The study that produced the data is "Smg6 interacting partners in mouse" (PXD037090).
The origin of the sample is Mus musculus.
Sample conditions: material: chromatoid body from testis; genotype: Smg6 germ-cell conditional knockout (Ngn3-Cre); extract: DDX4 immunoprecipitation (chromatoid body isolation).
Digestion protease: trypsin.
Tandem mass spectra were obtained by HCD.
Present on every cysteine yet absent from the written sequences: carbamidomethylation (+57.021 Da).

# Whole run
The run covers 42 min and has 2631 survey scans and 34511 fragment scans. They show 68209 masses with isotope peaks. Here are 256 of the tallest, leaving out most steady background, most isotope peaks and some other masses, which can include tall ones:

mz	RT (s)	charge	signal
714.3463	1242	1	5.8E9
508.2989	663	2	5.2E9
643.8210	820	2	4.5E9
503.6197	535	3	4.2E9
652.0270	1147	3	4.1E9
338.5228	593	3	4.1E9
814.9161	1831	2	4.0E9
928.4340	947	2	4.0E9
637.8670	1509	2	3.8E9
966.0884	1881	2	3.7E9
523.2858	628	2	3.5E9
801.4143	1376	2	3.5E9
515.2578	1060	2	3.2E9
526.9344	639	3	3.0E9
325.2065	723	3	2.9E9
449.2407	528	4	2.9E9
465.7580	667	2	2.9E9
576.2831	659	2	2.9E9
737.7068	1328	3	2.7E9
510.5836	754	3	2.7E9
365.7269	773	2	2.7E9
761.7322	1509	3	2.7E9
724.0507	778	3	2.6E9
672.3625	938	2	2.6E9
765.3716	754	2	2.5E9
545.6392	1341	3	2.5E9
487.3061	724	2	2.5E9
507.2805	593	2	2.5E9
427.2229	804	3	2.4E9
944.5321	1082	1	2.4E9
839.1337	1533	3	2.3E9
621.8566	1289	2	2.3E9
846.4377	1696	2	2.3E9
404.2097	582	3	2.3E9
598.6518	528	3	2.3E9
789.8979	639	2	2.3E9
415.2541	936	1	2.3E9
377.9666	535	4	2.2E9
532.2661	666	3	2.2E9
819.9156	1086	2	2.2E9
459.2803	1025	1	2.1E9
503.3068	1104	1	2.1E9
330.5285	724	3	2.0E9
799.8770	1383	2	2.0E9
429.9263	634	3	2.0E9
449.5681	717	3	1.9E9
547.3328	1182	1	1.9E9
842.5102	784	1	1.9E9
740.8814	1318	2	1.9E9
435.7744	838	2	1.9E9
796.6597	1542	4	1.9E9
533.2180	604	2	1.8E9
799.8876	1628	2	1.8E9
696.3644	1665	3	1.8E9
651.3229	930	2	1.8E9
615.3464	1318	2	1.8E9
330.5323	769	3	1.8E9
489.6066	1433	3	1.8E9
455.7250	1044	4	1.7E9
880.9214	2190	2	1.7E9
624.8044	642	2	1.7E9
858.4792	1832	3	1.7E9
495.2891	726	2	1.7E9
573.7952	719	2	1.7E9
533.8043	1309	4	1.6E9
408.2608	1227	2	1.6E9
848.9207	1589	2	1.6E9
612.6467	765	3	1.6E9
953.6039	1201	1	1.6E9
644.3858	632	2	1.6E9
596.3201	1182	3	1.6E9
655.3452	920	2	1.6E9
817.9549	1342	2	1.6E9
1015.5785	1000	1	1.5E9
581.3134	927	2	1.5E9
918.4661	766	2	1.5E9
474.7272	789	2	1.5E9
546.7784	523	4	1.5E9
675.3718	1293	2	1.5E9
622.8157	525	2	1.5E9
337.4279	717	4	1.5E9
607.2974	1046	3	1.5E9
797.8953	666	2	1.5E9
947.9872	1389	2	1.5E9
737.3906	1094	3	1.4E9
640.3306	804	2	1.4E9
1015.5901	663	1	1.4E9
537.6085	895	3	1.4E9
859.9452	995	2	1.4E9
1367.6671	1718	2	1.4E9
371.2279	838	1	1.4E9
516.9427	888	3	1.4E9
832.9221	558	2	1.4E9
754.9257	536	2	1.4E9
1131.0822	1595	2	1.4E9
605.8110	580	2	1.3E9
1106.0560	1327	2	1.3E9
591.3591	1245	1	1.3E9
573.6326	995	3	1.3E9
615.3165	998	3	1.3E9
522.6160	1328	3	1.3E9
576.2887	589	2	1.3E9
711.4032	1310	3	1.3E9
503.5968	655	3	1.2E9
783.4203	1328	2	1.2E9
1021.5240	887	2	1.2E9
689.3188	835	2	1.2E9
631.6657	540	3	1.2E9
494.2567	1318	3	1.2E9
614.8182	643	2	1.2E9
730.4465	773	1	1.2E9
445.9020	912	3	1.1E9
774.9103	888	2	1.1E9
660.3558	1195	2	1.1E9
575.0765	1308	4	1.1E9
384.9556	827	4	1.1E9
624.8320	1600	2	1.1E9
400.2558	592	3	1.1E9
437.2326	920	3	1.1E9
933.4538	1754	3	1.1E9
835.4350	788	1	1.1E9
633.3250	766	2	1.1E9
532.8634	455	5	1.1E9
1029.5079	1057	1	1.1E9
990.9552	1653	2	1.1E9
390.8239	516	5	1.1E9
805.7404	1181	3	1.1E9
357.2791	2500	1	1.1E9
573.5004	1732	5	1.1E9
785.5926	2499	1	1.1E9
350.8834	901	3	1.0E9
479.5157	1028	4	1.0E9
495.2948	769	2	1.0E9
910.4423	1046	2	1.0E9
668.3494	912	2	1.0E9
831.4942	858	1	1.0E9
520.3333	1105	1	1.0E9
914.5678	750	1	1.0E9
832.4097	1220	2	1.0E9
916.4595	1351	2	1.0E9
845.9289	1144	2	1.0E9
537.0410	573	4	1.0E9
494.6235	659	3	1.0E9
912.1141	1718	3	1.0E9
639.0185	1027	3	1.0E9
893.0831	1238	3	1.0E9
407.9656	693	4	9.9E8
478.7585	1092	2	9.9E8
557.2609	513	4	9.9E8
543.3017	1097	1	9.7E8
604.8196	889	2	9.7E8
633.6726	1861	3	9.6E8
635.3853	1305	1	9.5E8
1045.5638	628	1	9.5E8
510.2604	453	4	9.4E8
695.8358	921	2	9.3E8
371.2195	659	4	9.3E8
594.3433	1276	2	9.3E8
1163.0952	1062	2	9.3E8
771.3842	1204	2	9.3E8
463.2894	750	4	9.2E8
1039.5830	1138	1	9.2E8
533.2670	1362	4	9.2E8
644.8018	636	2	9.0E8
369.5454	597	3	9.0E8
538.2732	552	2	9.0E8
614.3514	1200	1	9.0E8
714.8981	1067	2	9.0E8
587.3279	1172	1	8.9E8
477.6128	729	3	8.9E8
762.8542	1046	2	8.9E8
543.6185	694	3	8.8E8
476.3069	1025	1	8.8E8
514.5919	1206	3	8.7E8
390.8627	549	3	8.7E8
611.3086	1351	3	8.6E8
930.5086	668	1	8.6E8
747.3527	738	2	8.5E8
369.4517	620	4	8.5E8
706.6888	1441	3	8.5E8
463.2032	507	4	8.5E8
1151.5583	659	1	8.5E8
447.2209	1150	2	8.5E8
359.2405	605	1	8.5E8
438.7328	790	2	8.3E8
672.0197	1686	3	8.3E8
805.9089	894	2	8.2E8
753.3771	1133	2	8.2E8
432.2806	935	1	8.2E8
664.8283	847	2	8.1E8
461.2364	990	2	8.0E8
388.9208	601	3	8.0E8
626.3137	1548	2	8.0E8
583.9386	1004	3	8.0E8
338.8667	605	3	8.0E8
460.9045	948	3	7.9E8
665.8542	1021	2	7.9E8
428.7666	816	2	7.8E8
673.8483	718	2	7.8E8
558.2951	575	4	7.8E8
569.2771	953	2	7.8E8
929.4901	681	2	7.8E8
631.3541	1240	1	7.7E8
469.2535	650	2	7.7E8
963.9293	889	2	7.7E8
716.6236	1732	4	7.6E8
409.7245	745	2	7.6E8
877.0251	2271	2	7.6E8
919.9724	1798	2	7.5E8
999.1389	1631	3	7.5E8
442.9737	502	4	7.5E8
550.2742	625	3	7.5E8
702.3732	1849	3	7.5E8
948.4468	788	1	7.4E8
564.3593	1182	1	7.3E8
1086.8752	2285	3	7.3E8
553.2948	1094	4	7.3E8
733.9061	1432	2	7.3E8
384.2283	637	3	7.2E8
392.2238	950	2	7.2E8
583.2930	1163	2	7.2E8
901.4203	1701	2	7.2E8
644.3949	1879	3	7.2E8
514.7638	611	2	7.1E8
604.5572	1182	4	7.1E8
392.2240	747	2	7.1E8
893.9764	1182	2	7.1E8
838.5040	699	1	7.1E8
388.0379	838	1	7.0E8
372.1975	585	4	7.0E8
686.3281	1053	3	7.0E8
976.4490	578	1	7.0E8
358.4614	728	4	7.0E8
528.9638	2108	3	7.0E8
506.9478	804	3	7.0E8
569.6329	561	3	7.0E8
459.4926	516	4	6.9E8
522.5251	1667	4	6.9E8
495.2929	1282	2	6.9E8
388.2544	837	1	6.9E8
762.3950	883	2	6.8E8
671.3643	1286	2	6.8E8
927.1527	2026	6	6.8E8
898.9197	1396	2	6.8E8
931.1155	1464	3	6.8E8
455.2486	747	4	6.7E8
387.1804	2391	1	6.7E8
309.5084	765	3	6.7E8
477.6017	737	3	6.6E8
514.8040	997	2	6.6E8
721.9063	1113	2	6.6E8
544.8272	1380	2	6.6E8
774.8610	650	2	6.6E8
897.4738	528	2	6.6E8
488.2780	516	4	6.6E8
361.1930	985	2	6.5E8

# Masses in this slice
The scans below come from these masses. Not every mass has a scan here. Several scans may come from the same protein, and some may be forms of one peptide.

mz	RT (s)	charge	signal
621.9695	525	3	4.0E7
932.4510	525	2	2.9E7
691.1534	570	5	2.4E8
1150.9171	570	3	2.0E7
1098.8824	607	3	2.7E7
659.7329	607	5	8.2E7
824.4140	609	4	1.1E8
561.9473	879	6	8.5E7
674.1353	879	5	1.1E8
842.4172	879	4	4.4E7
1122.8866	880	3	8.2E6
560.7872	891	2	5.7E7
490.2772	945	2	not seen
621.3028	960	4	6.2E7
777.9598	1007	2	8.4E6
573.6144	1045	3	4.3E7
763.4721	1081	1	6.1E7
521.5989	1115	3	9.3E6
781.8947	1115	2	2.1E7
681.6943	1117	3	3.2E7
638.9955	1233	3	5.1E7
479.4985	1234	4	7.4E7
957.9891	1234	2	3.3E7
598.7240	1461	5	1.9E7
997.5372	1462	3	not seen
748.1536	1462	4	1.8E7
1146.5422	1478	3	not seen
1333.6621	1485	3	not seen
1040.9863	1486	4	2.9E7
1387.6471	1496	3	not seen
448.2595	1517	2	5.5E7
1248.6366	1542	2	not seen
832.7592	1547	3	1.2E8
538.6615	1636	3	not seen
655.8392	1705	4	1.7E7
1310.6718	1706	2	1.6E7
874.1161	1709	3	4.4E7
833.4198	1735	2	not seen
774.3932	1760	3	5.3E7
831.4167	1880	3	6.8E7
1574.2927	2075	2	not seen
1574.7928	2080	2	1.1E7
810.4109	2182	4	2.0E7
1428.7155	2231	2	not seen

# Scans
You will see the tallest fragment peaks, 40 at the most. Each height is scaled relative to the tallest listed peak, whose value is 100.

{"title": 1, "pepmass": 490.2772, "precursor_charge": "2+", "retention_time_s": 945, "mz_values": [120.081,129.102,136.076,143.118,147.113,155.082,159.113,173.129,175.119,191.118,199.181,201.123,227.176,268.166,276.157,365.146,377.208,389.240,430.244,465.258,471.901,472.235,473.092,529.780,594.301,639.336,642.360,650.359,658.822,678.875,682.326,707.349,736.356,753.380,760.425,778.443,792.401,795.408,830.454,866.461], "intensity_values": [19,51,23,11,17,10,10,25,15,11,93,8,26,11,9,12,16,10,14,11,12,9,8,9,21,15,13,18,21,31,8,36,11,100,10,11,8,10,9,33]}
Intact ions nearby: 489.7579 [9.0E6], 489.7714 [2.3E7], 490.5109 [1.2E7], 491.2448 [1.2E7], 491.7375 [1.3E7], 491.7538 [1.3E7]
Ions assigned: y1 +K at 147.11 | y2 +E at 276.16 | y3 +L at 389.24 | y5 +SY at 639.34 | y6 +N at 753.38 | y7 +L at 866.46 | b2 +LL at 227.18 | y1-H2O at 129.10 | y6-NH3 at 736.36 | a2 at 199.18 | internal NSY at 365.15 | Y immonium at 136.08
Assignment: LLNSYLEK
Certainty: 0.99

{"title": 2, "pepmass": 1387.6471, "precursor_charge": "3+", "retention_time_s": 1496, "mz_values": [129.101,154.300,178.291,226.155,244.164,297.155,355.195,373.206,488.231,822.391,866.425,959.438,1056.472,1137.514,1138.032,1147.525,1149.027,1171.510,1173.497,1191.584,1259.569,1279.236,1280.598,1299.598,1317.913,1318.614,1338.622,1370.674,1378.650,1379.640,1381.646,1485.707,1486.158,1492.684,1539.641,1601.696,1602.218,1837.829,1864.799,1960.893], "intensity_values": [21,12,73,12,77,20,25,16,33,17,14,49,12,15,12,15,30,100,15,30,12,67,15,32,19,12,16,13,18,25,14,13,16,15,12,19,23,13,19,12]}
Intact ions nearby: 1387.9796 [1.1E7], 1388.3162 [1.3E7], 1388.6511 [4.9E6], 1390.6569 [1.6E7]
Ions assigned: y2 +PK at 244.16 | y3 +E at 373.21 | y4 +D at 488.23 | y8 at 959.44 | y10 +PD at 1171.51 | y11 +K at 1299.60 | y15++ at 822.39 | y21++ at 1149.03 | b11 at 1191.58 | b13 +WD at 1492.68 | b16 +ENE at 1864.80 | b20++ at 1137.51 | b22++ +ED at 1259.57 | y1-H2O at 129.10 | y2-H2O at 226.16 | y3-H2O at 355.20 | y9-H2O at 1056.47 | parent-H2O+++ at 1381.65 | internal PAQ at 297.16
Assignment: IPDPTAVRPEDWDENEPAQIEDSSAVKPDGWLDDEPK
Certainty: 0.90

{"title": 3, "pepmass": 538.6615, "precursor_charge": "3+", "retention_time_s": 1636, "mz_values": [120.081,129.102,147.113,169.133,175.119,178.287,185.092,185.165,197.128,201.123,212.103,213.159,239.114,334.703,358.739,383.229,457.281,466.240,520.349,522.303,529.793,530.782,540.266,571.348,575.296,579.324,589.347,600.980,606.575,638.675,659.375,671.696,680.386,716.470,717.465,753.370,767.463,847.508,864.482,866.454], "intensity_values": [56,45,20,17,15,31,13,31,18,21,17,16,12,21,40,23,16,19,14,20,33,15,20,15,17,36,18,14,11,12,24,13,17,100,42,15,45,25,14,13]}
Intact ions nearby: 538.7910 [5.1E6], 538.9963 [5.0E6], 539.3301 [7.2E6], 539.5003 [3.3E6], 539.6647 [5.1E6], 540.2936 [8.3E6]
Ions assigned: y1 +K at 147.11 | y4 +IFI at 520.35 | y6 +PV at 716.47 | y6++ at 358.74 | y7 +M at 847.51 | b5 at 571.35 | b6++ +P at 334.70 | b7 +V at 767.46 | y1-H2O at 129.10 | internal PVIF at 457.28 | F immonium at 120.08
Assignment: LKDLTPVMPVIFIK
Certainty: 0.90

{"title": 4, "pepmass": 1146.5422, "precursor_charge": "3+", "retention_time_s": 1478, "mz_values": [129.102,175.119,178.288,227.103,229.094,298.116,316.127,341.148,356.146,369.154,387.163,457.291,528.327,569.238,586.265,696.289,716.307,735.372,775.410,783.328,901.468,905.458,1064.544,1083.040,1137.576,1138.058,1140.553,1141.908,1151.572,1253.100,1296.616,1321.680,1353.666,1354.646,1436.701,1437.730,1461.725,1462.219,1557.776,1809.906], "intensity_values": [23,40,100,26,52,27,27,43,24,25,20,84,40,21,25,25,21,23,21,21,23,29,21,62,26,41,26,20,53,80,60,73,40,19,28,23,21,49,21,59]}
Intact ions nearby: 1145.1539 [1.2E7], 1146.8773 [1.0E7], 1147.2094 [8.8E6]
Ions assigned: y1 +R at 175.12 | y4 +PGK at 457.29 | y5 +A at 528.33 | y8 +NCV at 901.47 | y9 +Y at 1064.54 | y10 +S at 1151.57 | y12 +GI at 1321.68 | y13 +D at 1436.70 | y14++ +L at 775.41 | y16 +PY at 1809.91 | y16++ at 905.46 | y19++ +PEE at 1083.04 | y22++ +PEN at 1253.10 | y23++ +S at 1296.62 | y26++ +AFL at 1462.22 | b2 +NN at 229.09 | b3 +S at 316.13 | b4 +A at 387.16 | b6 +QA at 586.27 | b3-H2O at 298.12 | b4-H2O at 369.15 | b6-NH3 at 569.24 | b7-NH3 at 716.31 | parent-H2O+++ at 1140.55 | internal PE at 227.10 | internal PEN at 341.15 | internal PEE at 356.15 | internal PENPEE at 696.29
Assignment: NNSAQAFLSPENPEEPYLDGISYNCVAPGKR
Certainty: 0.99

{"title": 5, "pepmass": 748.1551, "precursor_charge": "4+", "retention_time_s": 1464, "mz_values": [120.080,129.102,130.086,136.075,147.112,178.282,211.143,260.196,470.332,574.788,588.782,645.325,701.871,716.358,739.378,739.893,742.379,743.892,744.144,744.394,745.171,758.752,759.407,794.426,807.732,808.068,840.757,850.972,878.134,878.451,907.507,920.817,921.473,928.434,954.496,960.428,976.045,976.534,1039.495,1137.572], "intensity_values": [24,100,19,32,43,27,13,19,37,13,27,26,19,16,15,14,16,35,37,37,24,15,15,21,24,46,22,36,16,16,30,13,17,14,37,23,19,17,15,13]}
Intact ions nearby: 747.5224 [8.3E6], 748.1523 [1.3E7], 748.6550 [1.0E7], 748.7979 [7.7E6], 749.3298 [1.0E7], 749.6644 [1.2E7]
Ions assigned: y1 +K at 147.11 | y2 +I at 260.20 | y4 +PL at 470.33 | y13++ at 794.43 | y14++ +L at 850.97 | y15++ +L at 907.51 | y16++ +H at 976.05 | y19+++ +HSV at 758.75 | y23+++ at 920.82 | y24+++ +T at 954.50 | b9 at 1039.50 | b10++ +H at 588.78 | b11++ +L at 645.33 | b12++ +L at 701.87 | b20+++ at 807.73 | b21+++ +V at 840.76 | y1-H2O at 129.10 | y1-NH3 at 130.09 | parent-NH3++++ at 743.89 | internal PL at 211.14 | F immonium at 120.08 | parent-NH3++++ isotope at 744.14 | parent-NH3++++ 2nd isotope at 744.39 | b20+++ isotope at 808.07
Assignment: KTELEDHSVHLLFSANRWEQVPLIK
Certainty: 0.90

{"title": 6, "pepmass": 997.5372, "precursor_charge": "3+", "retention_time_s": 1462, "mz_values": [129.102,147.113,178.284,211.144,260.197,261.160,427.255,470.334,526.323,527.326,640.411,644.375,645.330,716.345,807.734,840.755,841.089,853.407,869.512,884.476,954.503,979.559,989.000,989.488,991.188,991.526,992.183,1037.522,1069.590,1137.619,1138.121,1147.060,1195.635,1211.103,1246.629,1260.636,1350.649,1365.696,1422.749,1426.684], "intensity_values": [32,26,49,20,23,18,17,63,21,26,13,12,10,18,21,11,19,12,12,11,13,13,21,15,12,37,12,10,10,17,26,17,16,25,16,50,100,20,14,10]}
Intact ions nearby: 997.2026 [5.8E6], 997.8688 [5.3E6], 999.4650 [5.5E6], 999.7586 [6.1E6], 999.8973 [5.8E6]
Ions assigned: y1 +K at 147.11 | y2 +I at 260.20 | y4 +PL at 470.33 | y19++ at 1137.62 | y24+++ at 954.50 | b6 at 716.35 | b7 +H at 853.41 | b11++ at 645.33 | b19++ at 1147.06 | b20++ +Q at 1211.10 | b21++ +V at 1260.64 | b23++ +PL at 1365.70 | y1-H2O at 129.10 | y24-NH3++ at 1422.75 | parent-H2O+++ at 991.19 | parent-NH3+++ at 991.53 | y19++ isotope at 1138.12
Assignment: KTELEDHSVHLLFSANRWEQVPLIK with an M+1 precursor
Certainty: 0.90

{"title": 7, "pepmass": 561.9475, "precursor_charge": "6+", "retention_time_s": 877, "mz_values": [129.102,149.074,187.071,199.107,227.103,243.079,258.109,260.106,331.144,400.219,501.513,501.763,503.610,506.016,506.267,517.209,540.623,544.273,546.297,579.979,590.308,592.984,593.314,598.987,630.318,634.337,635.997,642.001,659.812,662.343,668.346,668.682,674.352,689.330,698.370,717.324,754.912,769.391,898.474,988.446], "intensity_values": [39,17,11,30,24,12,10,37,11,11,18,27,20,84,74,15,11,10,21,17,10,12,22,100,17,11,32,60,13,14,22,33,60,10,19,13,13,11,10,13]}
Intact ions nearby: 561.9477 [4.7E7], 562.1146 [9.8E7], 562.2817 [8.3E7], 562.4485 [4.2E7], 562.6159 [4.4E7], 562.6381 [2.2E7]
Ions assigned: y10++ at 634.34 | y11++ +Q at 698.37 | y12++ +L at 754.91 | y12+++ at 503.61 | y13+++ +Q at 546.30 | y14+++ +T at 579.98 | y15+++ +G at 598.99 | y16+++ +E at 642.00 | y17+++ +P at 674.35 | b2 +MQ at 260.11 | b3 +A at 331.14 | b5 +GE at 517.21 | y9-NH3++ at 590.31 | b2-NH3 at 243.08 | internal GE at 187.07 | internal PT at 199.11 | internal PE at 227.10 | internal AGE at 258.11 | internal KDGV at 400.22
Assignment: MQAGEIGEMKDGVPEGTQLQAHRNPTYRPR
Certainty: 0.90

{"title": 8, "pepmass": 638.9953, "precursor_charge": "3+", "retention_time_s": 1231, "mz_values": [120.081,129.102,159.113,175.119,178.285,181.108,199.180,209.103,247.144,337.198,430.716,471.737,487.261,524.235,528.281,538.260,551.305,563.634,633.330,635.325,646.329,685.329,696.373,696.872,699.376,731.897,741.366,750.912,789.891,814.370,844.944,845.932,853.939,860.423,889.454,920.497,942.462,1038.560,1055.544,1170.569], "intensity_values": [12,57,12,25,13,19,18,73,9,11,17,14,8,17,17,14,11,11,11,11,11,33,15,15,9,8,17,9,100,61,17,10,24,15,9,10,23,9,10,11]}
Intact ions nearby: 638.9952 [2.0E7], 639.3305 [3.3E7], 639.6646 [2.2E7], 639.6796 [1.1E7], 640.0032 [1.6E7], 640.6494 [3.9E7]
Ions assigned: y1 +R at 175.12 | y4 +FTD at 538.26 | y5 +F at 685.33 | y6 +E at 814.37 | y7 +K at 942.46 | y7++ at 471.74 | y8 +L at 1055.54 | y8++ at 528.28 | y9 +D at 1170.57 | y10++ +V at 635.33 | y12++ +PD at 741.37 | y13++ +P at 789.89 | y14++ +K at 853.94 | y15++ +A at 889.45 | b2 +HA at 209.10 | b3 +K at 337.20 | b6 +PPD at 646.33 | b8 +VD at 860.42 | b8++ at 430.72 | b9++ +L at 487.26 | b10++ +K at 551.31 | a2 at 181.11 | internal PPDVD at 524.24 | F immonium at 120.08
Assignment: HAKPPDVDLKEFFTDR
Certainty: 0.99

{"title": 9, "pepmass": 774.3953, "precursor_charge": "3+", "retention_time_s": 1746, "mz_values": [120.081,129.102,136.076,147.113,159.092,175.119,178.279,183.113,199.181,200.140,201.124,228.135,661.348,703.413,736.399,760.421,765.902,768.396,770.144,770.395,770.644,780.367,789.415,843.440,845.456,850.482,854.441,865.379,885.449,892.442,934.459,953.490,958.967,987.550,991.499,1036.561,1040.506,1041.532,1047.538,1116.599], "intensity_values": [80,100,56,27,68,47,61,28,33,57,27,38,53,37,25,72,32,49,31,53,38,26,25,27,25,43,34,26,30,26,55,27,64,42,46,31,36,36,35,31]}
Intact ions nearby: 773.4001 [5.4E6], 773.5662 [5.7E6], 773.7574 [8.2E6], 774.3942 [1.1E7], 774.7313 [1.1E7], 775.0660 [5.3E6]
Ions assigned: y1 +K at 147.11 | y13++ at 854.44 | y14++ +C at 934.46 | y16++ +LL at 1047.54 | b2 +QV at 228.14 | y1-H2O at 129.10 | a2 at 200.14 | parent-H2O+++ at 768.40 | F immonium at 120.08 | W immonium at 159.09
Assignment: QVLLCFQQLMEEKNLNWK
Certainty: 0.55
Could also be: anything else (confidence 0.45)

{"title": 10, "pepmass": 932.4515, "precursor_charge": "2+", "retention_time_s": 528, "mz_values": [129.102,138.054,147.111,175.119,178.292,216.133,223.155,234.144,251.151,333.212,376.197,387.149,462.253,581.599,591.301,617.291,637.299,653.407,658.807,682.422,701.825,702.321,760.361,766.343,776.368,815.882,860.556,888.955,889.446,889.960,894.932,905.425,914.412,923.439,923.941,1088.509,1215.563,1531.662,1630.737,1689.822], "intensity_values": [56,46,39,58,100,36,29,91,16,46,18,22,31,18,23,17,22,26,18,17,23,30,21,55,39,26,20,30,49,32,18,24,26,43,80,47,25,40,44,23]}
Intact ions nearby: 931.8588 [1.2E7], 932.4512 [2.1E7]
Ions assigned: y1 +K at 147.11 | y2 +S at 234.14 | y3 +V at 333.21 | y4 +E at 462.25 | y5 +E at 591.30 | y7 +GQ at 776.37 | y8 +E at 905.43 | y13++ at 760.36 | b2 +SK at 216.13 | b9 at 1088.51 | b11++ +GQ at 637.30 | b12++ +E at 701.83 | b13 +E at 1531.66 | b13++ at 766.34 | b14 +V at 1630.74 | b14++ at 815.88 | y1-H2O at 129.10 | y6-NH3 at 702.32 | parent-H2O++ at 923.44 | parent-NH3++ at 923.94 | internal QEE at 387.15
Assignment: SKEDRETLEGQEEVSK
Certainty: 0.99

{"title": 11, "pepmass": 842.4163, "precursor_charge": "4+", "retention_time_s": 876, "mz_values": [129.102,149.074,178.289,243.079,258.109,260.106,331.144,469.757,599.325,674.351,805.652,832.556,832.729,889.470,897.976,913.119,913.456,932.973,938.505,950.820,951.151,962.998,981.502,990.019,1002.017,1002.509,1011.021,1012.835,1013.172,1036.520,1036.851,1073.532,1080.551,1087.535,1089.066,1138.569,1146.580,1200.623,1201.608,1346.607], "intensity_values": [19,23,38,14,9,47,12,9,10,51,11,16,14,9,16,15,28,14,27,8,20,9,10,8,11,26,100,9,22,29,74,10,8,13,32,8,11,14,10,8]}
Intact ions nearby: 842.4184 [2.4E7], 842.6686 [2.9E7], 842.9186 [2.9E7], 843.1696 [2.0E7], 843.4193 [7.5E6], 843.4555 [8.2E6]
The same neutral mass as scan 7, in a different charge state and at about the same time. The peaks in common include that scan's b2, b3 and y17+++.
Ions assigned: y15++ at 897.98 | y17++ +PE at 1011.02 | y17+++ at 674.35 | y19++ +GV at 1089.07 | y20++ +D at 1146.58 | y24+++ at 913.12 | y25+++ +I at 950.82 | y27+++ +GE at 1012.84 | y28+++ +A at 1036.52 | b2 +MQ at 260.11 | b3 +A at 331.14 | b13 at 1346.61 | y15-NH3++ at 889.47 | y17-H2O++ at 1002.02 | y17-NH3++ at 1002.51 | y19-NH3++ at 1080.55 | b2-NH3 at 243.08 | internal AGE at 258.11 | y24+++ isotope at 913.46 | y25+++ isotope at 951.15 | y27+++ isotope at 1013.17 | y28+++ isotope at 1036.85
Assignment: MQAGEIGEMKDGVPEGTQLQAHRNPTYRPR
Certainty: 0.90

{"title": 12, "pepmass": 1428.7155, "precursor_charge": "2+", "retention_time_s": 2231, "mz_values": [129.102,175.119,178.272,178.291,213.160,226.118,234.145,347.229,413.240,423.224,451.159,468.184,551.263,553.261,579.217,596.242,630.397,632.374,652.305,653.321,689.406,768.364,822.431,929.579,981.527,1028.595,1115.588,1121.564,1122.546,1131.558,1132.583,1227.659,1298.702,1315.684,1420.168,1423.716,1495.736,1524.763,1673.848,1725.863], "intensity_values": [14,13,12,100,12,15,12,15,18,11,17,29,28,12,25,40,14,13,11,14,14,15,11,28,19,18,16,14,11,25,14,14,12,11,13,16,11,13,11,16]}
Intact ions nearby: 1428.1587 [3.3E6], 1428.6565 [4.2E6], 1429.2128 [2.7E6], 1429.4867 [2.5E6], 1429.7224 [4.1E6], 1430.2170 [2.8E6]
Ions assigned: y2 +SK at 234.15 | y3 +L at 347.23 | y5 +WV at 632.37 | y6 +G at 689.41 | b8 at 822.43 | b10 +YF at 1132.58 | y1-H2O at 129.10 | parent-NH3++ at 1420.17
Assignment: TPQPIGEVYFTETFDSGNLAGWVLSK
Certainty: 0.60
Could also be: anything else (confidence 0.40)

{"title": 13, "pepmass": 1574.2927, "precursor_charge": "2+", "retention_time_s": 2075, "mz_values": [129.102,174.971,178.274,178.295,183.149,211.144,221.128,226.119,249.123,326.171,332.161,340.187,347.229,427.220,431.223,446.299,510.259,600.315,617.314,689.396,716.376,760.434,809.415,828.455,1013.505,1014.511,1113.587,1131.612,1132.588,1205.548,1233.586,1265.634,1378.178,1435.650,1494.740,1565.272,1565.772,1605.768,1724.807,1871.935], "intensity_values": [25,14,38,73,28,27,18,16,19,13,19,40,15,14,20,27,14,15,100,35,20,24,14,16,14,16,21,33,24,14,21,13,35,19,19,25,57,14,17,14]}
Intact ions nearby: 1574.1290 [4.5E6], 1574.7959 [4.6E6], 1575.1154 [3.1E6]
Ions assigned: y3 +LSK at 347.23 | y4 +V at 446.30 | y6 +GW at 689.40 | y7 +A at 760.43 | y11 at 1131.61 | y14 +TFD at 1494.74 | y17 +FTE at 1871.94 | y23++ at 1265.63 | y25++ +PQ at 1378.18 | b7 at 828.46 | b9 +GE at 1014.51 | b10 +V at 1113.59 | y1-H2O at 129.10 | y15-H2O at 1605.77 | b5-H2O at 600.32 | parent-H2O++ at 1565.27 | parent-NH3++ at 1565.77
Assignment: YKTPQPIGEVYFTETFDSGNLAGWVLSK
Certainty: 0.90

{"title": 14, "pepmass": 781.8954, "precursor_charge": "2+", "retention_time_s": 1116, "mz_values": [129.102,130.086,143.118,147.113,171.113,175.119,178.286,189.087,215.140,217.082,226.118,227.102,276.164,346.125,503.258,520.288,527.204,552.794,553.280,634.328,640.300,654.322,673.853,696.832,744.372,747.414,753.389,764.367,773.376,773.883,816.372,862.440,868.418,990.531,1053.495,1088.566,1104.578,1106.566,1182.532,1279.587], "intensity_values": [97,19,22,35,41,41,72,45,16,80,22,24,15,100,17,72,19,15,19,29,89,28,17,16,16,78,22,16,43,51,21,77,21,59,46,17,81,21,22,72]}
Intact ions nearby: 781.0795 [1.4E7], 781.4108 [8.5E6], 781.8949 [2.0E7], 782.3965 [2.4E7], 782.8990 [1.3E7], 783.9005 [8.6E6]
Ions assigned: y1 +R at 175.12 | y2 +T at 276.16 | y4 +PF at 520.29 | y5 +N at 634.33 | y6 +L at 747.41 | y7 +D at 862.44 | y8 +K at 990.53 | y9 +N at 1104.58 | y9++ at 552.79 | y11++ +EL at 673.85 | b2 +SE at 217.08 | b3 +E at 346.13 | b7 at 816.37 | y4-NH3 at 503.26 | a2 at 189.09 | parent-NH3++ at 773.38 | parent-NH3++ isotope at 773.88
Assignment: SEELNKDLNPFTR
Certainty: 0.99

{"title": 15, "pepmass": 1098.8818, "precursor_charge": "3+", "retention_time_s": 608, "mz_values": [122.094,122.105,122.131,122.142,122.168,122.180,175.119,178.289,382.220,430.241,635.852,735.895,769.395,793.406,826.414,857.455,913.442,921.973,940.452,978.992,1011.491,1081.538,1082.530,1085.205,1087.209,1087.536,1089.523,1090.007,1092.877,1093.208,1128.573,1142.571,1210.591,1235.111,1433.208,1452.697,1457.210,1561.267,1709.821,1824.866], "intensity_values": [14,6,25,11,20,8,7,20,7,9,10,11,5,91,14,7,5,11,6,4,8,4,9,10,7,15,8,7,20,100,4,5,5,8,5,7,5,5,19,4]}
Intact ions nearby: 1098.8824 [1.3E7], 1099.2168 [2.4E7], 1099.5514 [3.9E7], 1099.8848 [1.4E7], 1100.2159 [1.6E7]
Ions assigned: y1 +R at 175.12 | y4 +PSA at 430.24 | y7 +PNQ at 769.40 | y8 +G at 826.41 | y9 +N at 940.45 | y10 +A at 1011.49 | y11 +A at 1082.53 | y12 +Q at 1210.59 | y14 +NQ at 1452.70 | y16 +KE at 1709.82 | y17 +D at 1824.87 | y28++ at 1457.21 | b4 at 382.22 | b13++ at 635.85 | b15++ +AE at 735.90 | b16++ +D at 793.41 | b17++ +K at 857.46 | b18++ +E at 921.97 | b19++ +N at 978.99 | b22++ +QQA at 1142.57 | b24++ +AN at 1235.11 | b28++ at 1433.21 | parent-H2O+++ at 1092.88 | parent-NH3+++ at 1093.21
Assignment: GPARPRPAPAIGEAEDKENQQAANGPNQPSAR
Certainty: 0.90

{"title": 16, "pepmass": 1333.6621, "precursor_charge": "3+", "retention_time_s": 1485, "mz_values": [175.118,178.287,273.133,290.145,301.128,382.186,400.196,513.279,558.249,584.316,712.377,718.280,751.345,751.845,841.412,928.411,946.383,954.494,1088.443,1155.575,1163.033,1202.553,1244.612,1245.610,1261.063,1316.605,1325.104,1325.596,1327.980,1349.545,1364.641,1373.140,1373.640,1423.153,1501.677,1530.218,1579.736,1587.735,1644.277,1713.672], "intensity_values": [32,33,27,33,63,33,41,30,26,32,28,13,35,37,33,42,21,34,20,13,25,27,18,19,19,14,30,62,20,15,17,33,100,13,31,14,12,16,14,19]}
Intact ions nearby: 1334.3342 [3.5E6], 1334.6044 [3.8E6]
Ions assigned: y1 +R at 175.12 | y2 +D at 290.15 | y7 at 946.38 | y9 +KK at 1202.55 | y12 +PSD at 1501.68 | y12++ at 751.35 | y19++ at 1163.03 | y22++ +PIN at 1325.10 | y23++ +P at 1373.64 | y26++ +DVV at 1530.22 | y27++ +D at 1587.74 | y28++ +L at 1644.28 | y22-NH3++ at 1316.61 | y23-H2O++ at 1364.64 | parent-NH3+++ at 1327.98 | y12++ isotope at 751.85 | y22++ isotope at 1325.60
Assignment: VVNQGTLLDDVVPPINPPR[Deamidated]EIDDPSDKKPEEWDDR
Certainty: 0.20
Could also be: VVNQGTLLDDVVPPIN[Deamidated]PPREIDDPSDKKPEEWDDR (confidence 0.10); anything else (confidence 0.70)
The fragments leave the site open.

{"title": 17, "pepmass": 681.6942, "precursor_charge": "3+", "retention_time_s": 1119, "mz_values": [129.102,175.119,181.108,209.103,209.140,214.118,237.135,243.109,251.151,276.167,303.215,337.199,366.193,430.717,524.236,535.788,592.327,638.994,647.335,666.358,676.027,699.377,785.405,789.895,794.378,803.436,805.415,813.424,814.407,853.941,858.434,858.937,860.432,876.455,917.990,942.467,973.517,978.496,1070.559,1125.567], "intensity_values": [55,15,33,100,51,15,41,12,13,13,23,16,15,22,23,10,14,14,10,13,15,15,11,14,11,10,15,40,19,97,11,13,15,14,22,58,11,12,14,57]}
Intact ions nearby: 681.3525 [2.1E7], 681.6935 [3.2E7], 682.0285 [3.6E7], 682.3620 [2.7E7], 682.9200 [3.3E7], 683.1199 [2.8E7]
Relative to scan 8, the neutral mass is about 128.10 Da heavier. The peaks in common include that scan's b2, b3, b8 and b8++. Moved by the same mass: that scan's y1 to 303.22 (y2 here), y4 to 666.36 (y5 here), y5 to 813.42 (y6 here), y6 to 942.47 (y7 here), y7 to 1070.56 (y8 here).
Ions assigned: y2 +RK at 303.22 | y5 +FTD at 666.36 | y6 +F at 813.42 | y7 +E at 942.47 | y8 +K at 1070.56 | y8++ at 535.79 | y9++ +L at 592.33 | y11++ +VD at 699.38 | y13++ +PD at 805.42 | y14++ +P at 853.94 | y15++ +K at 917.99 | b2 +HA at 209.10 | b3 +K at 337.20 | b8 at 860.43 | b8++ at 430.72 | b9 +L at 973.52 | y1-H2O at 129.10 | a2 at 181.11 | parent-NH3+++ at 676.03 | internal PPDVD at 524.24
Assignment: HAKPPDVDLKEFFTDRK
Certainty: 0.99

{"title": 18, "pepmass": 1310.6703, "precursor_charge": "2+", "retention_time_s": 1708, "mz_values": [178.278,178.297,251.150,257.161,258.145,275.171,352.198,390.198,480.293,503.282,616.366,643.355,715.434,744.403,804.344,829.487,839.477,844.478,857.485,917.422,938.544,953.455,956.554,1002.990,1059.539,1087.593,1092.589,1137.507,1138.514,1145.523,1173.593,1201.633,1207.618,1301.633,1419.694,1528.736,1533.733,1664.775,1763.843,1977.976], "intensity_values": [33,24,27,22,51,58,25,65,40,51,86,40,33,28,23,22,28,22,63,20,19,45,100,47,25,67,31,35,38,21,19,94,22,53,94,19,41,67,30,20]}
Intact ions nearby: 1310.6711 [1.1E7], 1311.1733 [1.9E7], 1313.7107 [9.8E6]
Ions assigned: y2 +QK at 275.17 | y3 +D at 390.20 | y4 +I at 503.28 | y5 +L at 616.37 | y6 +V at 715.43 | y7 +E at 844.48 | y9 +TF at 1092.59 | y10 +D at 1207.62 | y12 +PD at 1419.69 | y13 +N at 1533.73 | y14 +M at 1664.78 | y15 +V at 1763.84 | y17 +TL at 1977.98 | b4 at 480.29 | b5 +Y at 643.36 | b6 +T at 744.40 | b7 +L at 857.49 | b8 +V at 956.55 | b9 +M at 1087.59 | b10 +N at 1201.63 | b13 +PDD at 1528.74 | b16++ +TFE at 953.46 | b17++ +V at 1002.99 | b18++ +L at 1059.54 | b20++ +ID at 1173.59 | y2-H2O at 257.16 | y2-NH3 at 258.15 | b7-H2O at 839.48 | b8-H2O at 938.54 | a7 at 829.49 | internal HL at 251.15 | internal THL at 352.20
Assignment: KTHLYTLVMNPDDTFEVLIDQK
Certainty: 0.99

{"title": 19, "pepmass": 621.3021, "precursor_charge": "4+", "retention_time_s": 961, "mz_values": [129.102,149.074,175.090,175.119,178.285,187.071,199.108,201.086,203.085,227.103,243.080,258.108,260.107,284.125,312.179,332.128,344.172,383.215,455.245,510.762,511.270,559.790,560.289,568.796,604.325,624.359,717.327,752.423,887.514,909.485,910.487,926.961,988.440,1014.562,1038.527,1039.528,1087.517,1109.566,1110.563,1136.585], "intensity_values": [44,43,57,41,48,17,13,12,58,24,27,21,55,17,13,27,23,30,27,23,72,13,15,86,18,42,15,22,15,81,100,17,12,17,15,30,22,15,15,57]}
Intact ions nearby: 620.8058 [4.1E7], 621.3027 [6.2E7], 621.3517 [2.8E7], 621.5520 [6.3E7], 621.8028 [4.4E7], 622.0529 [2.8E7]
Ions assigned: y1 +R at 175.12 | y2 +H at 312.18 | y3 +A at 383.22 | y4 +Q at 511.27 | y5 +L at 624.36 | y6 +Q at 752.42 | y8 +GT at 910.49 | y9 +E at 1039.53 | y10 +P at 1136.59 | y10++ at 568.80 | y17++ at 926.96 | b2 +MQ at 260.11 | y10-H2O++ at 559.79 | y10-NH3++ at 560.29 | b2-NH3 at 243.08 | internal GE at 187.07 | internal PE-CO at 199.11 | internal PE at 227.10 | internal AGE at 258.11 | internal PEG at 284.13
Assignment: MQAGEIGEMKDGVPEGTQLQAHR
Certainty: 0.99

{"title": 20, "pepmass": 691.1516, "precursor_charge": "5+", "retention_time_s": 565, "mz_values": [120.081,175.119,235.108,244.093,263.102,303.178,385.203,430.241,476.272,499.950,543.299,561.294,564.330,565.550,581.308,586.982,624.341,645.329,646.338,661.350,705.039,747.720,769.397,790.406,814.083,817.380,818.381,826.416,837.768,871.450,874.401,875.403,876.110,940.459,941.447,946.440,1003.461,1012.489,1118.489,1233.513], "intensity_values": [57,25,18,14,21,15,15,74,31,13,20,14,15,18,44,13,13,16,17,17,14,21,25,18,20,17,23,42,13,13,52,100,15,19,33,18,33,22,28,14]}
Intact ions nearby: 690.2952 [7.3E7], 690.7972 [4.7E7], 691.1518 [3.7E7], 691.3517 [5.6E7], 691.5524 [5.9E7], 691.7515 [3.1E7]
Relative to scan 15, this peptide measures about 157.10 Da heavier. Shared peaks include that scan's y1, y4, y7 and y8.
Ions assigned: y1 +R at 175.12 | y4 +PSA at 430.24 | y7 +PNQ at 769.40 | y7++ at 385.20 | y8 +G at 826.42 | y9 +N[Deamidated] at 941.45 | y10 +A at 1012.49 | b11++ at 564.33 | b14+++ +IGE at 476.27 | b15+++ +A at 499.95 | b17++ +ED at 871.45 | b17+++ at 581.31 | b20+++ +KEN at 705.04 | b21+++ +Q at 747.72 | b22+++ +Q at 790.41 | b23+++ +A at 814.08 | b24+++ +A at 837.77 | b25+++ +N[Deamidated] at 876.11 | internal EN at 244.09
Assignment: RGPARPRPAPAIGEAEDKENQQAAN[Deamidated]GPNQPSAR
Certainty: 0.80
Could also be: anything else (confidence 0.20)

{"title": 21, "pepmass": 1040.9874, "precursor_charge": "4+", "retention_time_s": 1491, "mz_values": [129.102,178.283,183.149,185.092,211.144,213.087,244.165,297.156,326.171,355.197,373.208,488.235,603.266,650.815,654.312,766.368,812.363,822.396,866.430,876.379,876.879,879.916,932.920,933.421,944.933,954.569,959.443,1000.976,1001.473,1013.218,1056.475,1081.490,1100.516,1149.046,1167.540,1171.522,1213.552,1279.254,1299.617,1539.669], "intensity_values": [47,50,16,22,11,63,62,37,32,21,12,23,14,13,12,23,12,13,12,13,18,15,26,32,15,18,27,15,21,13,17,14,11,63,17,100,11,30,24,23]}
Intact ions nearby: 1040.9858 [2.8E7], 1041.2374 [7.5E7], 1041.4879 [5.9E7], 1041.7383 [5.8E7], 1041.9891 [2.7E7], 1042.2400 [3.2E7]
The same neutral mass as scan 2, at another charge and at about the same time. The peaks in common include that scan's y2, y3, y4, y8, y10, y11, y15++ and y21++.
Ions assigned: y2 +PK at 244.17 | y3 +E at 373.21 | y4 +D at 488.24 | y5 +D at 603.27 | y8 +GWL at 959.44 | y10 +PD at 1171.52 | y11 +K at 1299.62 | y15++ at 822.40 | y16++ +D at 879.92 | y18++ +IE at 1000.98 | y20++ +AQ at 1100.52 | y21++ +P at 1149.05 | y21+++ at 766.37 | y34+++ at 1279.25 | b2 +IP at 211.14 | b3 +D at 326.17 | b16++ at 932.92 | y1-H2O at 129.10 | y3-H2O at 355.20 | a2 at 183.15 | internal PD-CO at 185.09 | internal PD at 213.09 | internal PAQ at 297.16 | internal PAQIED at 654.31 | b16++ isotope at 933.42 | y18++ isotope at 1001.47
Assignment: IPDPTAVRPEDWDENEPAQIEDSSAVKPDGWLDDEPK
Certainty: 0.90

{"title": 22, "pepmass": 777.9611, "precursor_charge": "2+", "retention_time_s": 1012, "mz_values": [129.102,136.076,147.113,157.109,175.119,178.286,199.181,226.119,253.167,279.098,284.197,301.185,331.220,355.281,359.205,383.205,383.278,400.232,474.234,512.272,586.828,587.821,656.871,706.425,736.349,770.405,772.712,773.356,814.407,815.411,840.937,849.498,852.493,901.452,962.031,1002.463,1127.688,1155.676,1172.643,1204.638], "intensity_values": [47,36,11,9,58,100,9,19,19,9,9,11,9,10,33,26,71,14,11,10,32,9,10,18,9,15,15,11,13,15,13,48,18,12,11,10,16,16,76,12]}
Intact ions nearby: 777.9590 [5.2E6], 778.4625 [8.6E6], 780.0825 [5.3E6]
Ions assigned: y1 +R at 175.12 | y4 +PGA at 400.23 | y9 at 849.50 | y12 +PPE at 1172.64 | y12++ at 586.83 | b3 +LLR at 383.28 | b6 +PPE at 706.43 | y1-H2O at 157.11 | y4-NH3 at 383.21 | a2 at 199.18 | a3 at 355.28 | internal PGA at 226.12
Assignment: LLRPPEPAPALPGAR
Certainty: 0.90

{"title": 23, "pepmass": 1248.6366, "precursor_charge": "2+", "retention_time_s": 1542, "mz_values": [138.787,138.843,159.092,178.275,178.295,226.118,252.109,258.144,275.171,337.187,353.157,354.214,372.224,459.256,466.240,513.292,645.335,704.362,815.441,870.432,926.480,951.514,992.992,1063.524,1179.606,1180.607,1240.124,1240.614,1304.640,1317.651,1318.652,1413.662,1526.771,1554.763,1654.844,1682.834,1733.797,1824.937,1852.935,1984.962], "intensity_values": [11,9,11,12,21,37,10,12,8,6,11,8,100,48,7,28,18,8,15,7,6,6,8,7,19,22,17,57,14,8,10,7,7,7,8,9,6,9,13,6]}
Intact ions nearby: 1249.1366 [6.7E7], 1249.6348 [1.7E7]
Ions assigned: y2 +QK at 275.17 | y3 +P at 372.22 | y4 +S at 459.26 | y5 +W at 645.34 | y7 +GL at 815.44 | y11 at 1317.65 | b4 at 513.29 | b8 at 951.51 | b10 +NN at 1179.61 | y2-NH3 at 258.14 | y3-H2O at 354.21 | parent-NH3++ at 1240.12 | internal PQ at 226.12 | W immonium at 159.09 | b10 isotope at 1180.61 | y11 isotope at 1318.65
Assignment: GIWRPPMINNPNYQGLWSPQK
Certainty: 0.90

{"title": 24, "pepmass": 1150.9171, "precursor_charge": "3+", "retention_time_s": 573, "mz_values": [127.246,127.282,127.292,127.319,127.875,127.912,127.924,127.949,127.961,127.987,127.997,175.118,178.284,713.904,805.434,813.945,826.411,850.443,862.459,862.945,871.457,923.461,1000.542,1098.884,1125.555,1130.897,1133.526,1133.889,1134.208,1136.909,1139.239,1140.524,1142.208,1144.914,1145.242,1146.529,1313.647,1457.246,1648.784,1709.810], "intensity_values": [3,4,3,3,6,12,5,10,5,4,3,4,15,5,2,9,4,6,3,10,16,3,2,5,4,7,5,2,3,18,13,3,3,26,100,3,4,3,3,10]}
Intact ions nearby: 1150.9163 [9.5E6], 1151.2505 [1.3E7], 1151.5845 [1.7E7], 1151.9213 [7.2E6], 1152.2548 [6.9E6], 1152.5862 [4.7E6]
Against scan 15, the neutral mass is about 156.11 Da heavier. Shared peaks include scan 15's y1 and y8. Moved by the same mass, divided by the ion's charge: scan 15's b13++ to 713.90 (b14++ here), b15++ to 813.95 (b16++ here), b16++ to 871.46 (b17++ here).
Ions assigned: y1 +R at 175.12 | y8 at 826.41 | y32+++ at 1098.88 | b14++ at 713.90 | b16++ +AE at 813.95 | b17++ +D at 871.46 | b16-NH3++ at 805.43 | b17-H2O++ at 862.46 | b17-NH3++ at 862.95 | parent-H2O+++ at 1144.91 | parent-NH3+++ at 1145.24
Assignment: RGPARPRPAPAIGEAEDKENQQAANGPNQPSAR
Certainty: 0.60
Could also be: anything else (confidence 0.40)

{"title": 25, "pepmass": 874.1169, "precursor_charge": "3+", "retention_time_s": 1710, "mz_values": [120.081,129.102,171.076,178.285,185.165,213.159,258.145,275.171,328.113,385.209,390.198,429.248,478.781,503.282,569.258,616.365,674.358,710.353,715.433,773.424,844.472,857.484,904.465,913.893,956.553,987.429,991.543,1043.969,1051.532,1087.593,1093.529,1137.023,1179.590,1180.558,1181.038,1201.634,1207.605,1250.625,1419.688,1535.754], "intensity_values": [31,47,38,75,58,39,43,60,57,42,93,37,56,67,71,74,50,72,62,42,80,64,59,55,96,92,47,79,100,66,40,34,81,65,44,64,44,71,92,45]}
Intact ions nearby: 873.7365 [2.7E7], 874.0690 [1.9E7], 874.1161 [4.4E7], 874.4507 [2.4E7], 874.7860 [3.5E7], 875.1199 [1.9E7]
The same neutral mass as scan 18, in a different charge state and at about the same time. The peaks in common include that scan's y2, y3, y4, y5, y6, y7, y10 and y12.
Ions assigned: y2 +QK at 275.17 | y3 +D at 390.20 | y4 +I at 503.28 | y5 +L at 616.37 | y6 +V at 715.43 | y7 +E at 844.47 | y8 +F at 991.54 | y10 +DT at 1207.61 | y12 +PD at 1419.69 | y12++ at 710.35 | b7 at 857.48 | b7++ at 429.25 | b8 +V at 956.55 | b8++ at 478.78 | b9 +M at 1087.59 | b10 +N at 1201.63 | y1-H2O at 129.10 | y2-NH3 at 258.15 | internal LV-CO at 185.17 | internal LV at 213.16 | internal PDD at 328.11 | F immonium at 120.08
Assignment: KTHLYTLVMNPDDTFEVLIDQK
Certainty: 0.99

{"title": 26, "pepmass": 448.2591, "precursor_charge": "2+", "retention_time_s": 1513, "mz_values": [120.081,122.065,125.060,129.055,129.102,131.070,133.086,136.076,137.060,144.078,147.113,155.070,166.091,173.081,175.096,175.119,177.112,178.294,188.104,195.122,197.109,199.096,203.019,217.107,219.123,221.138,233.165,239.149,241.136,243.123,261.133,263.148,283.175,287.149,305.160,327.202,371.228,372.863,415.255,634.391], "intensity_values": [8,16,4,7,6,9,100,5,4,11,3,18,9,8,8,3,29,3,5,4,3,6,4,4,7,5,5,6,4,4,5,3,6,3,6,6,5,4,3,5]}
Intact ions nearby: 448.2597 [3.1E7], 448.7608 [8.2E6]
Ions assigned: no ion series assigned
Assignment: no reliable match

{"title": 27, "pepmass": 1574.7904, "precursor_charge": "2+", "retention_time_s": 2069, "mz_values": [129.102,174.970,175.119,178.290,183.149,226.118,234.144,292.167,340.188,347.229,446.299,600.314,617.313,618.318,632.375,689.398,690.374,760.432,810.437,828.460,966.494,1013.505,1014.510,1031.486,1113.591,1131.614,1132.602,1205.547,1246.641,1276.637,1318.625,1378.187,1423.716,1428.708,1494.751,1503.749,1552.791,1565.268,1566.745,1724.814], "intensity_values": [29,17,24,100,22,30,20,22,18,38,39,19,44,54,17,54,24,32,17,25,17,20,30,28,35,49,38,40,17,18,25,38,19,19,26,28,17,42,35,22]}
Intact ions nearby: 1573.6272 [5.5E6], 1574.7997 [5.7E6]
Ions assigned: y2 +SK at 234.14 | y3 +L at 347.23 | y4 +V at 446.30 | y5 +W at 632.38 | y6 +G at 689.40 | y7 +A at 760.43 | y11 at 1131.61 | y12 +D at 1246.64 | y14 +TF at 1494.75 | y25++ at 1378.19 | y26++ +T at 1428.71 | b2 +YK at 292.17 | b5 +TPQ at 618.32 | b7 +PI at 828.46 | b9 +GE at 1014.51 | b10 +V at 1113.59 | b11 +Y at 1276.64 | b12 +F at 1423.72 | y1-H2O at 129.10 | b5-H2O at 600.31 | b7-H2O at 810.44 | parent-H2O++ at 1565.27 | internal PQ at 226.12
Assignment: YKTPQPIGEVYFTETFDSGNLAGWVLSK with an M+1 precursor
Certainty: 0.99

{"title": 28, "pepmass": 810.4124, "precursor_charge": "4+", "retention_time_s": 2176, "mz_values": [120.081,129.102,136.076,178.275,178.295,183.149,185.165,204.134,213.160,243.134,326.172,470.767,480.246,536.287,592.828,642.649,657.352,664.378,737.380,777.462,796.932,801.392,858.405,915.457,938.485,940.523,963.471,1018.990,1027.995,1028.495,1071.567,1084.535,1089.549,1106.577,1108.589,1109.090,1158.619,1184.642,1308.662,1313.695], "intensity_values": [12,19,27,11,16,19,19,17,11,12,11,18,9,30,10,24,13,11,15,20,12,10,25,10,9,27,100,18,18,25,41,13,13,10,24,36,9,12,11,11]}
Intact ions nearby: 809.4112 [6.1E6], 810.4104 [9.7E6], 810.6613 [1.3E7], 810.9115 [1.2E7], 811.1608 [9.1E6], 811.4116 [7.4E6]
Ions assigned: no ion series assigned
Assignment: none found

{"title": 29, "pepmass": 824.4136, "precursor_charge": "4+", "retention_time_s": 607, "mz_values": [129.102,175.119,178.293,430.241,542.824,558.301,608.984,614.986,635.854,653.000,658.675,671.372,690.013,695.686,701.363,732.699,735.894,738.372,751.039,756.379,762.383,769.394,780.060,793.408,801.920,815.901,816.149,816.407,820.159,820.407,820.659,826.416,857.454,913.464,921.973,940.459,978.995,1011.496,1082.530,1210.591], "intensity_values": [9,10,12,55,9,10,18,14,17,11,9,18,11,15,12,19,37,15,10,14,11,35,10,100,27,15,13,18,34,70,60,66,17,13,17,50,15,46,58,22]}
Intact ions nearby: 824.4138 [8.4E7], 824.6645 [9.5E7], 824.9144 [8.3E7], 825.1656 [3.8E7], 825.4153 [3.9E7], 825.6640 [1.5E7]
The same neutral mass as scan 15, at another charge and at about the same time. Shared peaks include that scan's y1, y4, y7, y8, y9, y10, y11 and y12.
Ions assigned: y1 +R at 175.12 | y4 +PSA at 430.24 | y5 +Q at 558.30 | y7 +PN at 769.39 | y8 +G at 826.42 | y9 +N at 940.46 | y10 +A at 1011.50 | y11 +A at 1082.53 | y12 +Q at 1210.59 | b11++ at 542.82 | b13++ +GE at 635.85 | b14++ +A at 671.37 | b15++ +E at 735.89 | b16++ +D at 793.41 | b17++ +K at 857.45 | b18++ +E at 921.97 | b18+++ at 614.99 | b19++ +N at 979.00 | b19+++ at 653.00 | b20+++ +Q at 695.69 | b21+++ +Q at 738.37 | b18-NH3++ at 913.46 | parent-NH3++++ at 820.16 | parent-NH3++++ isotope at 820.41 | parent-NH3++++ 2nd isotope at 820.66
Assignment: GPARPRPAPAIGEAEDKENQQAANGPNQPSAR
Certainty: 0.99

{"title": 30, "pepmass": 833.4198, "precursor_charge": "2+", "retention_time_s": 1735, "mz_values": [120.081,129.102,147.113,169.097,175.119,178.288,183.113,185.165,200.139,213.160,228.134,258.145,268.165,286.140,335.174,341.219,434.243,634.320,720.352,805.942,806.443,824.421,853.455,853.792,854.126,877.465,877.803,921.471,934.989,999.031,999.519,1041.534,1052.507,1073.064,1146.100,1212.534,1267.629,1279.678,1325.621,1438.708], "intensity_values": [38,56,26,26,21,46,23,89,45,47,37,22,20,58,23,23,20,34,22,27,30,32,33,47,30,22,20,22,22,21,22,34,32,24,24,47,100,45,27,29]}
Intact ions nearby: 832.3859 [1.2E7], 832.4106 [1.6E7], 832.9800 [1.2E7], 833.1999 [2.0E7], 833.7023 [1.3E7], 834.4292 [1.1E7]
Ions assigned: y1 +K at 147.11 | y8 at 1052.51 | y9 +C at 1212.53 | y10 +L at 1325.62 | y11 +L at 1438.71 | b2 +QV at 228.13 | b3 +L at 341.22 | y1-H2O at 129.10 | y2-H2O at 258.15 | a2 at 200.14 | parent-H2O++ at 824.42 | F immonium at 120.08
Assignment: QVLLCFQQLMEEK
Certainty: 0.90

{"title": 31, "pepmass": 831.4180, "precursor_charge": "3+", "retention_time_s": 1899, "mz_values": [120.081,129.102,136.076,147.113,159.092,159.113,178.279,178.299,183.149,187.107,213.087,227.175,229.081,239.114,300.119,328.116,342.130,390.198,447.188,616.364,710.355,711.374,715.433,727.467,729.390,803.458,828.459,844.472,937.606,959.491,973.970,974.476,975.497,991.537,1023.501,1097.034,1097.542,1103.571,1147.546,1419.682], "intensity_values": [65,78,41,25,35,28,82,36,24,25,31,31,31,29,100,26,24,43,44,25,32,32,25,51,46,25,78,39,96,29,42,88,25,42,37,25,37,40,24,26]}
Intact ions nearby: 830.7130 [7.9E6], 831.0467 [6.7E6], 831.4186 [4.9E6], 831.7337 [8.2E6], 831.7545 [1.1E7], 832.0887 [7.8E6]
Relative to scan 18, the neutral mass is about 128.09 Da lighter. Recurring here: that scan's y3, y5, y6, y7 and y12. Shifted by that mass: scan 18's b7 to 729.39 (b6 here), b8 to 828.46 (b7 here), b9 to 959.49 (b8 here).
Ions assigned: y1 +K at 147.11 | y3 +DQ at 390.20 | y5 +LI at 616.36 | y6 +V at 715.43 | y7 +E at 844.47 | y8 +F at 991.54 | y12 at 1419.68 | y12++ at 710.36 | b2 +TH at 239.11 | b6 at 729.39 | b7 +V at 828.46 | b8 +M at 959.49 | y1-H2O at 129.10 | b6-H2O at 711.37 | internal PDD at 328.12 | F immonium at 120.08 | Y immonium at 136.08
Assignment: THLYTLVMNPDDTFEVLIDQK
Certainty: 0.99

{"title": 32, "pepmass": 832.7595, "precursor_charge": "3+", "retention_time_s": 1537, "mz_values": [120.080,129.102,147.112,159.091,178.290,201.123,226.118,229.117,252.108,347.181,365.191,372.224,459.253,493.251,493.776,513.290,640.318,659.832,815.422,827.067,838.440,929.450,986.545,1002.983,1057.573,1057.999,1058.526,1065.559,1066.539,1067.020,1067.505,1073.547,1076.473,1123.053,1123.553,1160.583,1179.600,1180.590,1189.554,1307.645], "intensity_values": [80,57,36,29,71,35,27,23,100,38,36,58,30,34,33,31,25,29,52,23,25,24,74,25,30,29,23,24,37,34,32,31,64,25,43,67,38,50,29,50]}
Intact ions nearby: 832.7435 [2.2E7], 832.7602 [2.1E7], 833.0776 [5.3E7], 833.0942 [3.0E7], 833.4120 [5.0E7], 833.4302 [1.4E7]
The same neutral mass as scan 23, at another charge and at about the same time. Recurring here: scan 23's b4, b10, y3 and y4.
Ions assigned: y1 +K at 147.11 | y3 +PQ at 372.22 | y4 +S at 459.25 | b4 at 513.29 | b7 +PPM at 838.44 | b9 +IN at 1065.56 | b10 +N at 1179.60 | y1-H2O at 129.10 | W immonium at 159.09
Assignment: GIWRPPMINNPNYQGLWSPQK
Certainty: 0.90

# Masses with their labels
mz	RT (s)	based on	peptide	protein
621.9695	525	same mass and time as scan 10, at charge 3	SKEDRETLEGQEEVSK	Clgn
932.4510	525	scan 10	SKEDRETLEGQEEVSK	Clgn
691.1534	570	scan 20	RGPARPRPAPAIGEAEDKENQQAAN[Deamidated]GPNQPSAR (uncertain)	Ybx3, if the peptide is right
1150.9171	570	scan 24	RGPARPRPAPAIGEAEDKENQQAANGPNQPSAR (uncertain)	Ybx3, if the peptide is right
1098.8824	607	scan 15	GPARPRPAPAIGEAEDKENQQAANGPNQPSAR	Ybx3
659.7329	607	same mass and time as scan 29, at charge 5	GPARPRPAPAIGEAEDKENQQAANGPNQPSAR	Ybx3
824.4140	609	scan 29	GPARPRPAPAIGEAEDKENQQAANGPNQPSAR	Ybx3
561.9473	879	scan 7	MQAGEIGEMKDGVPEGTQLQAHRNPTYRPR	Ybx3
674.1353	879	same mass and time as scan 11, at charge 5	MQAGEIGEMKDGVPEGTQLQAHRNPTYRPR	Ybx3
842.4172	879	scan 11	MQAGEIGEMKDGVPEGTQLQAHRNPTYRPR	Ybx3
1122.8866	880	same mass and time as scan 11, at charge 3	MQAGEIGEMKDGVPEGTQLQAHRNPTYRPR	Ybx3
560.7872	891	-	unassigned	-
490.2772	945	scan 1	LLNSYLEK	Dtymk
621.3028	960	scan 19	MQAGEIGEMKDGVPEGTQLQAHR	Ybx3
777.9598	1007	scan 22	LLRPPEPAPALPGAR	Yrdc
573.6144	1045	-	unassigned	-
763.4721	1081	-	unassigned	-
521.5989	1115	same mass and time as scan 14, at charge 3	SEELNKDLNPFTR	Yrdc
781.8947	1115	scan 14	SEELNKDLNPFTR	Yrdc
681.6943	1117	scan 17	HAKPPDVDLKEFFTDRK	Clgn
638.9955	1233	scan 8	HAKPPDVDLKEFFTDR	Clgn
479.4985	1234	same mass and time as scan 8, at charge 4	HAKPPDVDLKEFFTDR	Clgn
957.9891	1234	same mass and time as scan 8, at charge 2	HAKPPDVDLKEFFTDR	Clgn
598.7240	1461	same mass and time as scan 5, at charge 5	KTELEDHSVHLLFSANRWEQVPLIK	Dtymk
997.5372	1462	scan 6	KTELEDHSVHLLFSANRWEQVPLIK with an M+1 precursor	Dtymk
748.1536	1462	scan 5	KTELEDHSVHLLFSANRWEQVPLIK	Dtymk
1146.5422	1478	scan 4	NNSAQAFLSPENPEEPYLDGISYNCVAPGKR	Smc1b
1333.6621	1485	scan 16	VVNQGTLLDDVVPPINPPR[Deamidated]EIDDPSDKKPEEWDDR (only a guess)	Clgn, if the peptide is right
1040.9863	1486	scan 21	IPDPTAVRPEDWDENEPAQIEDSSAVKPDGWLDDEPK	Clgn
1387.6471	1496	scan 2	IPDPTAVRPEDWDENEPAQIEDSSAVKPDGWLDDEPK	Clgn
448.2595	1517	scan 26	unassigned	-
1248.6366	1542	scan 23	GIWRPPMINNPNYQGLWSPQK	Clgn
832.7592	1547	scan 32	GIWRPPMINNPNYQGLWSPQK	Clgn
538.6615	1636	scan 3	LKDLTPVMPVIFIK	Dnah17
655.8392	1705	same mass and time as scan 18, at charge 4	KTHLYTLVMNPDDTFEVLIDQK	Clgn
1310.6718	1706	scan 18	KTHLYTLVMNPDDTFEVLIDQK	Clgn
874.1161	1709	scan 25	KTHLYTLVMNPDDTFEVLIDQK	Clgn
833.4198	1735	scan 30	QVLLCFQQLMEEK	Dtymk
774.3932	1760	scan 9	QVLLCFQQLMEEKNLNWK (uncertain)	Dtymk, if the peptide is right
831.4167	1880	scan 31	THLYTLVMNPDDTFEVLIDQK	Clgn
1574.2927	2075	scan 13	YKTPQPIGEVYFTETFDSGNLAGWVLSK	Clgn
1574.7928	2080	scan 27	YKTPQPIGEVYFTETFDSGNLAGWVLSK with an M+1 precursor	Clgn
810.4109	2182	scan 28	unassigned	-
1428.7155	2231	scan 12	TPQPIGEVYFTETFDSGNLAGWVLSK (uncertain)	Clgn, if the peptide is right

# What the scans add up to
- Scans 1, 5, 6 and 30: 3 peptides of Thymidylate kinase (Dtymk, P97930). These scans cover residues 52-84 and 159-171 of its 212 residues. Scan 9 may belong here too.
- Scans 2, 8, 10, 13, 17, 18, 21, 23, 25, 27, 31 and 32: 8 peptides of Calmegin (Clgn, P52194). These scans cover residues 51-78, 209-246, 284-320, 370-390 and 561-576 of its 611 residues. Scans 12 and 16 may belong here too.
- Scans 7, 11, 15, 19 and 29: 3 peptides of Y-box-binding protein 3 (Ybx3, Q9JKB3). These scans cover residues 251-280 and 284-315 of its 361 residues. Scans 20 and 24 may belong here too.
- Scans 14 and 22: 2 peptides of Threonylcarbamoyl-AMP synthase (Yrdc, Q3U5F4). These scans cover residues 33-47 and 157-169 of its 280 residues.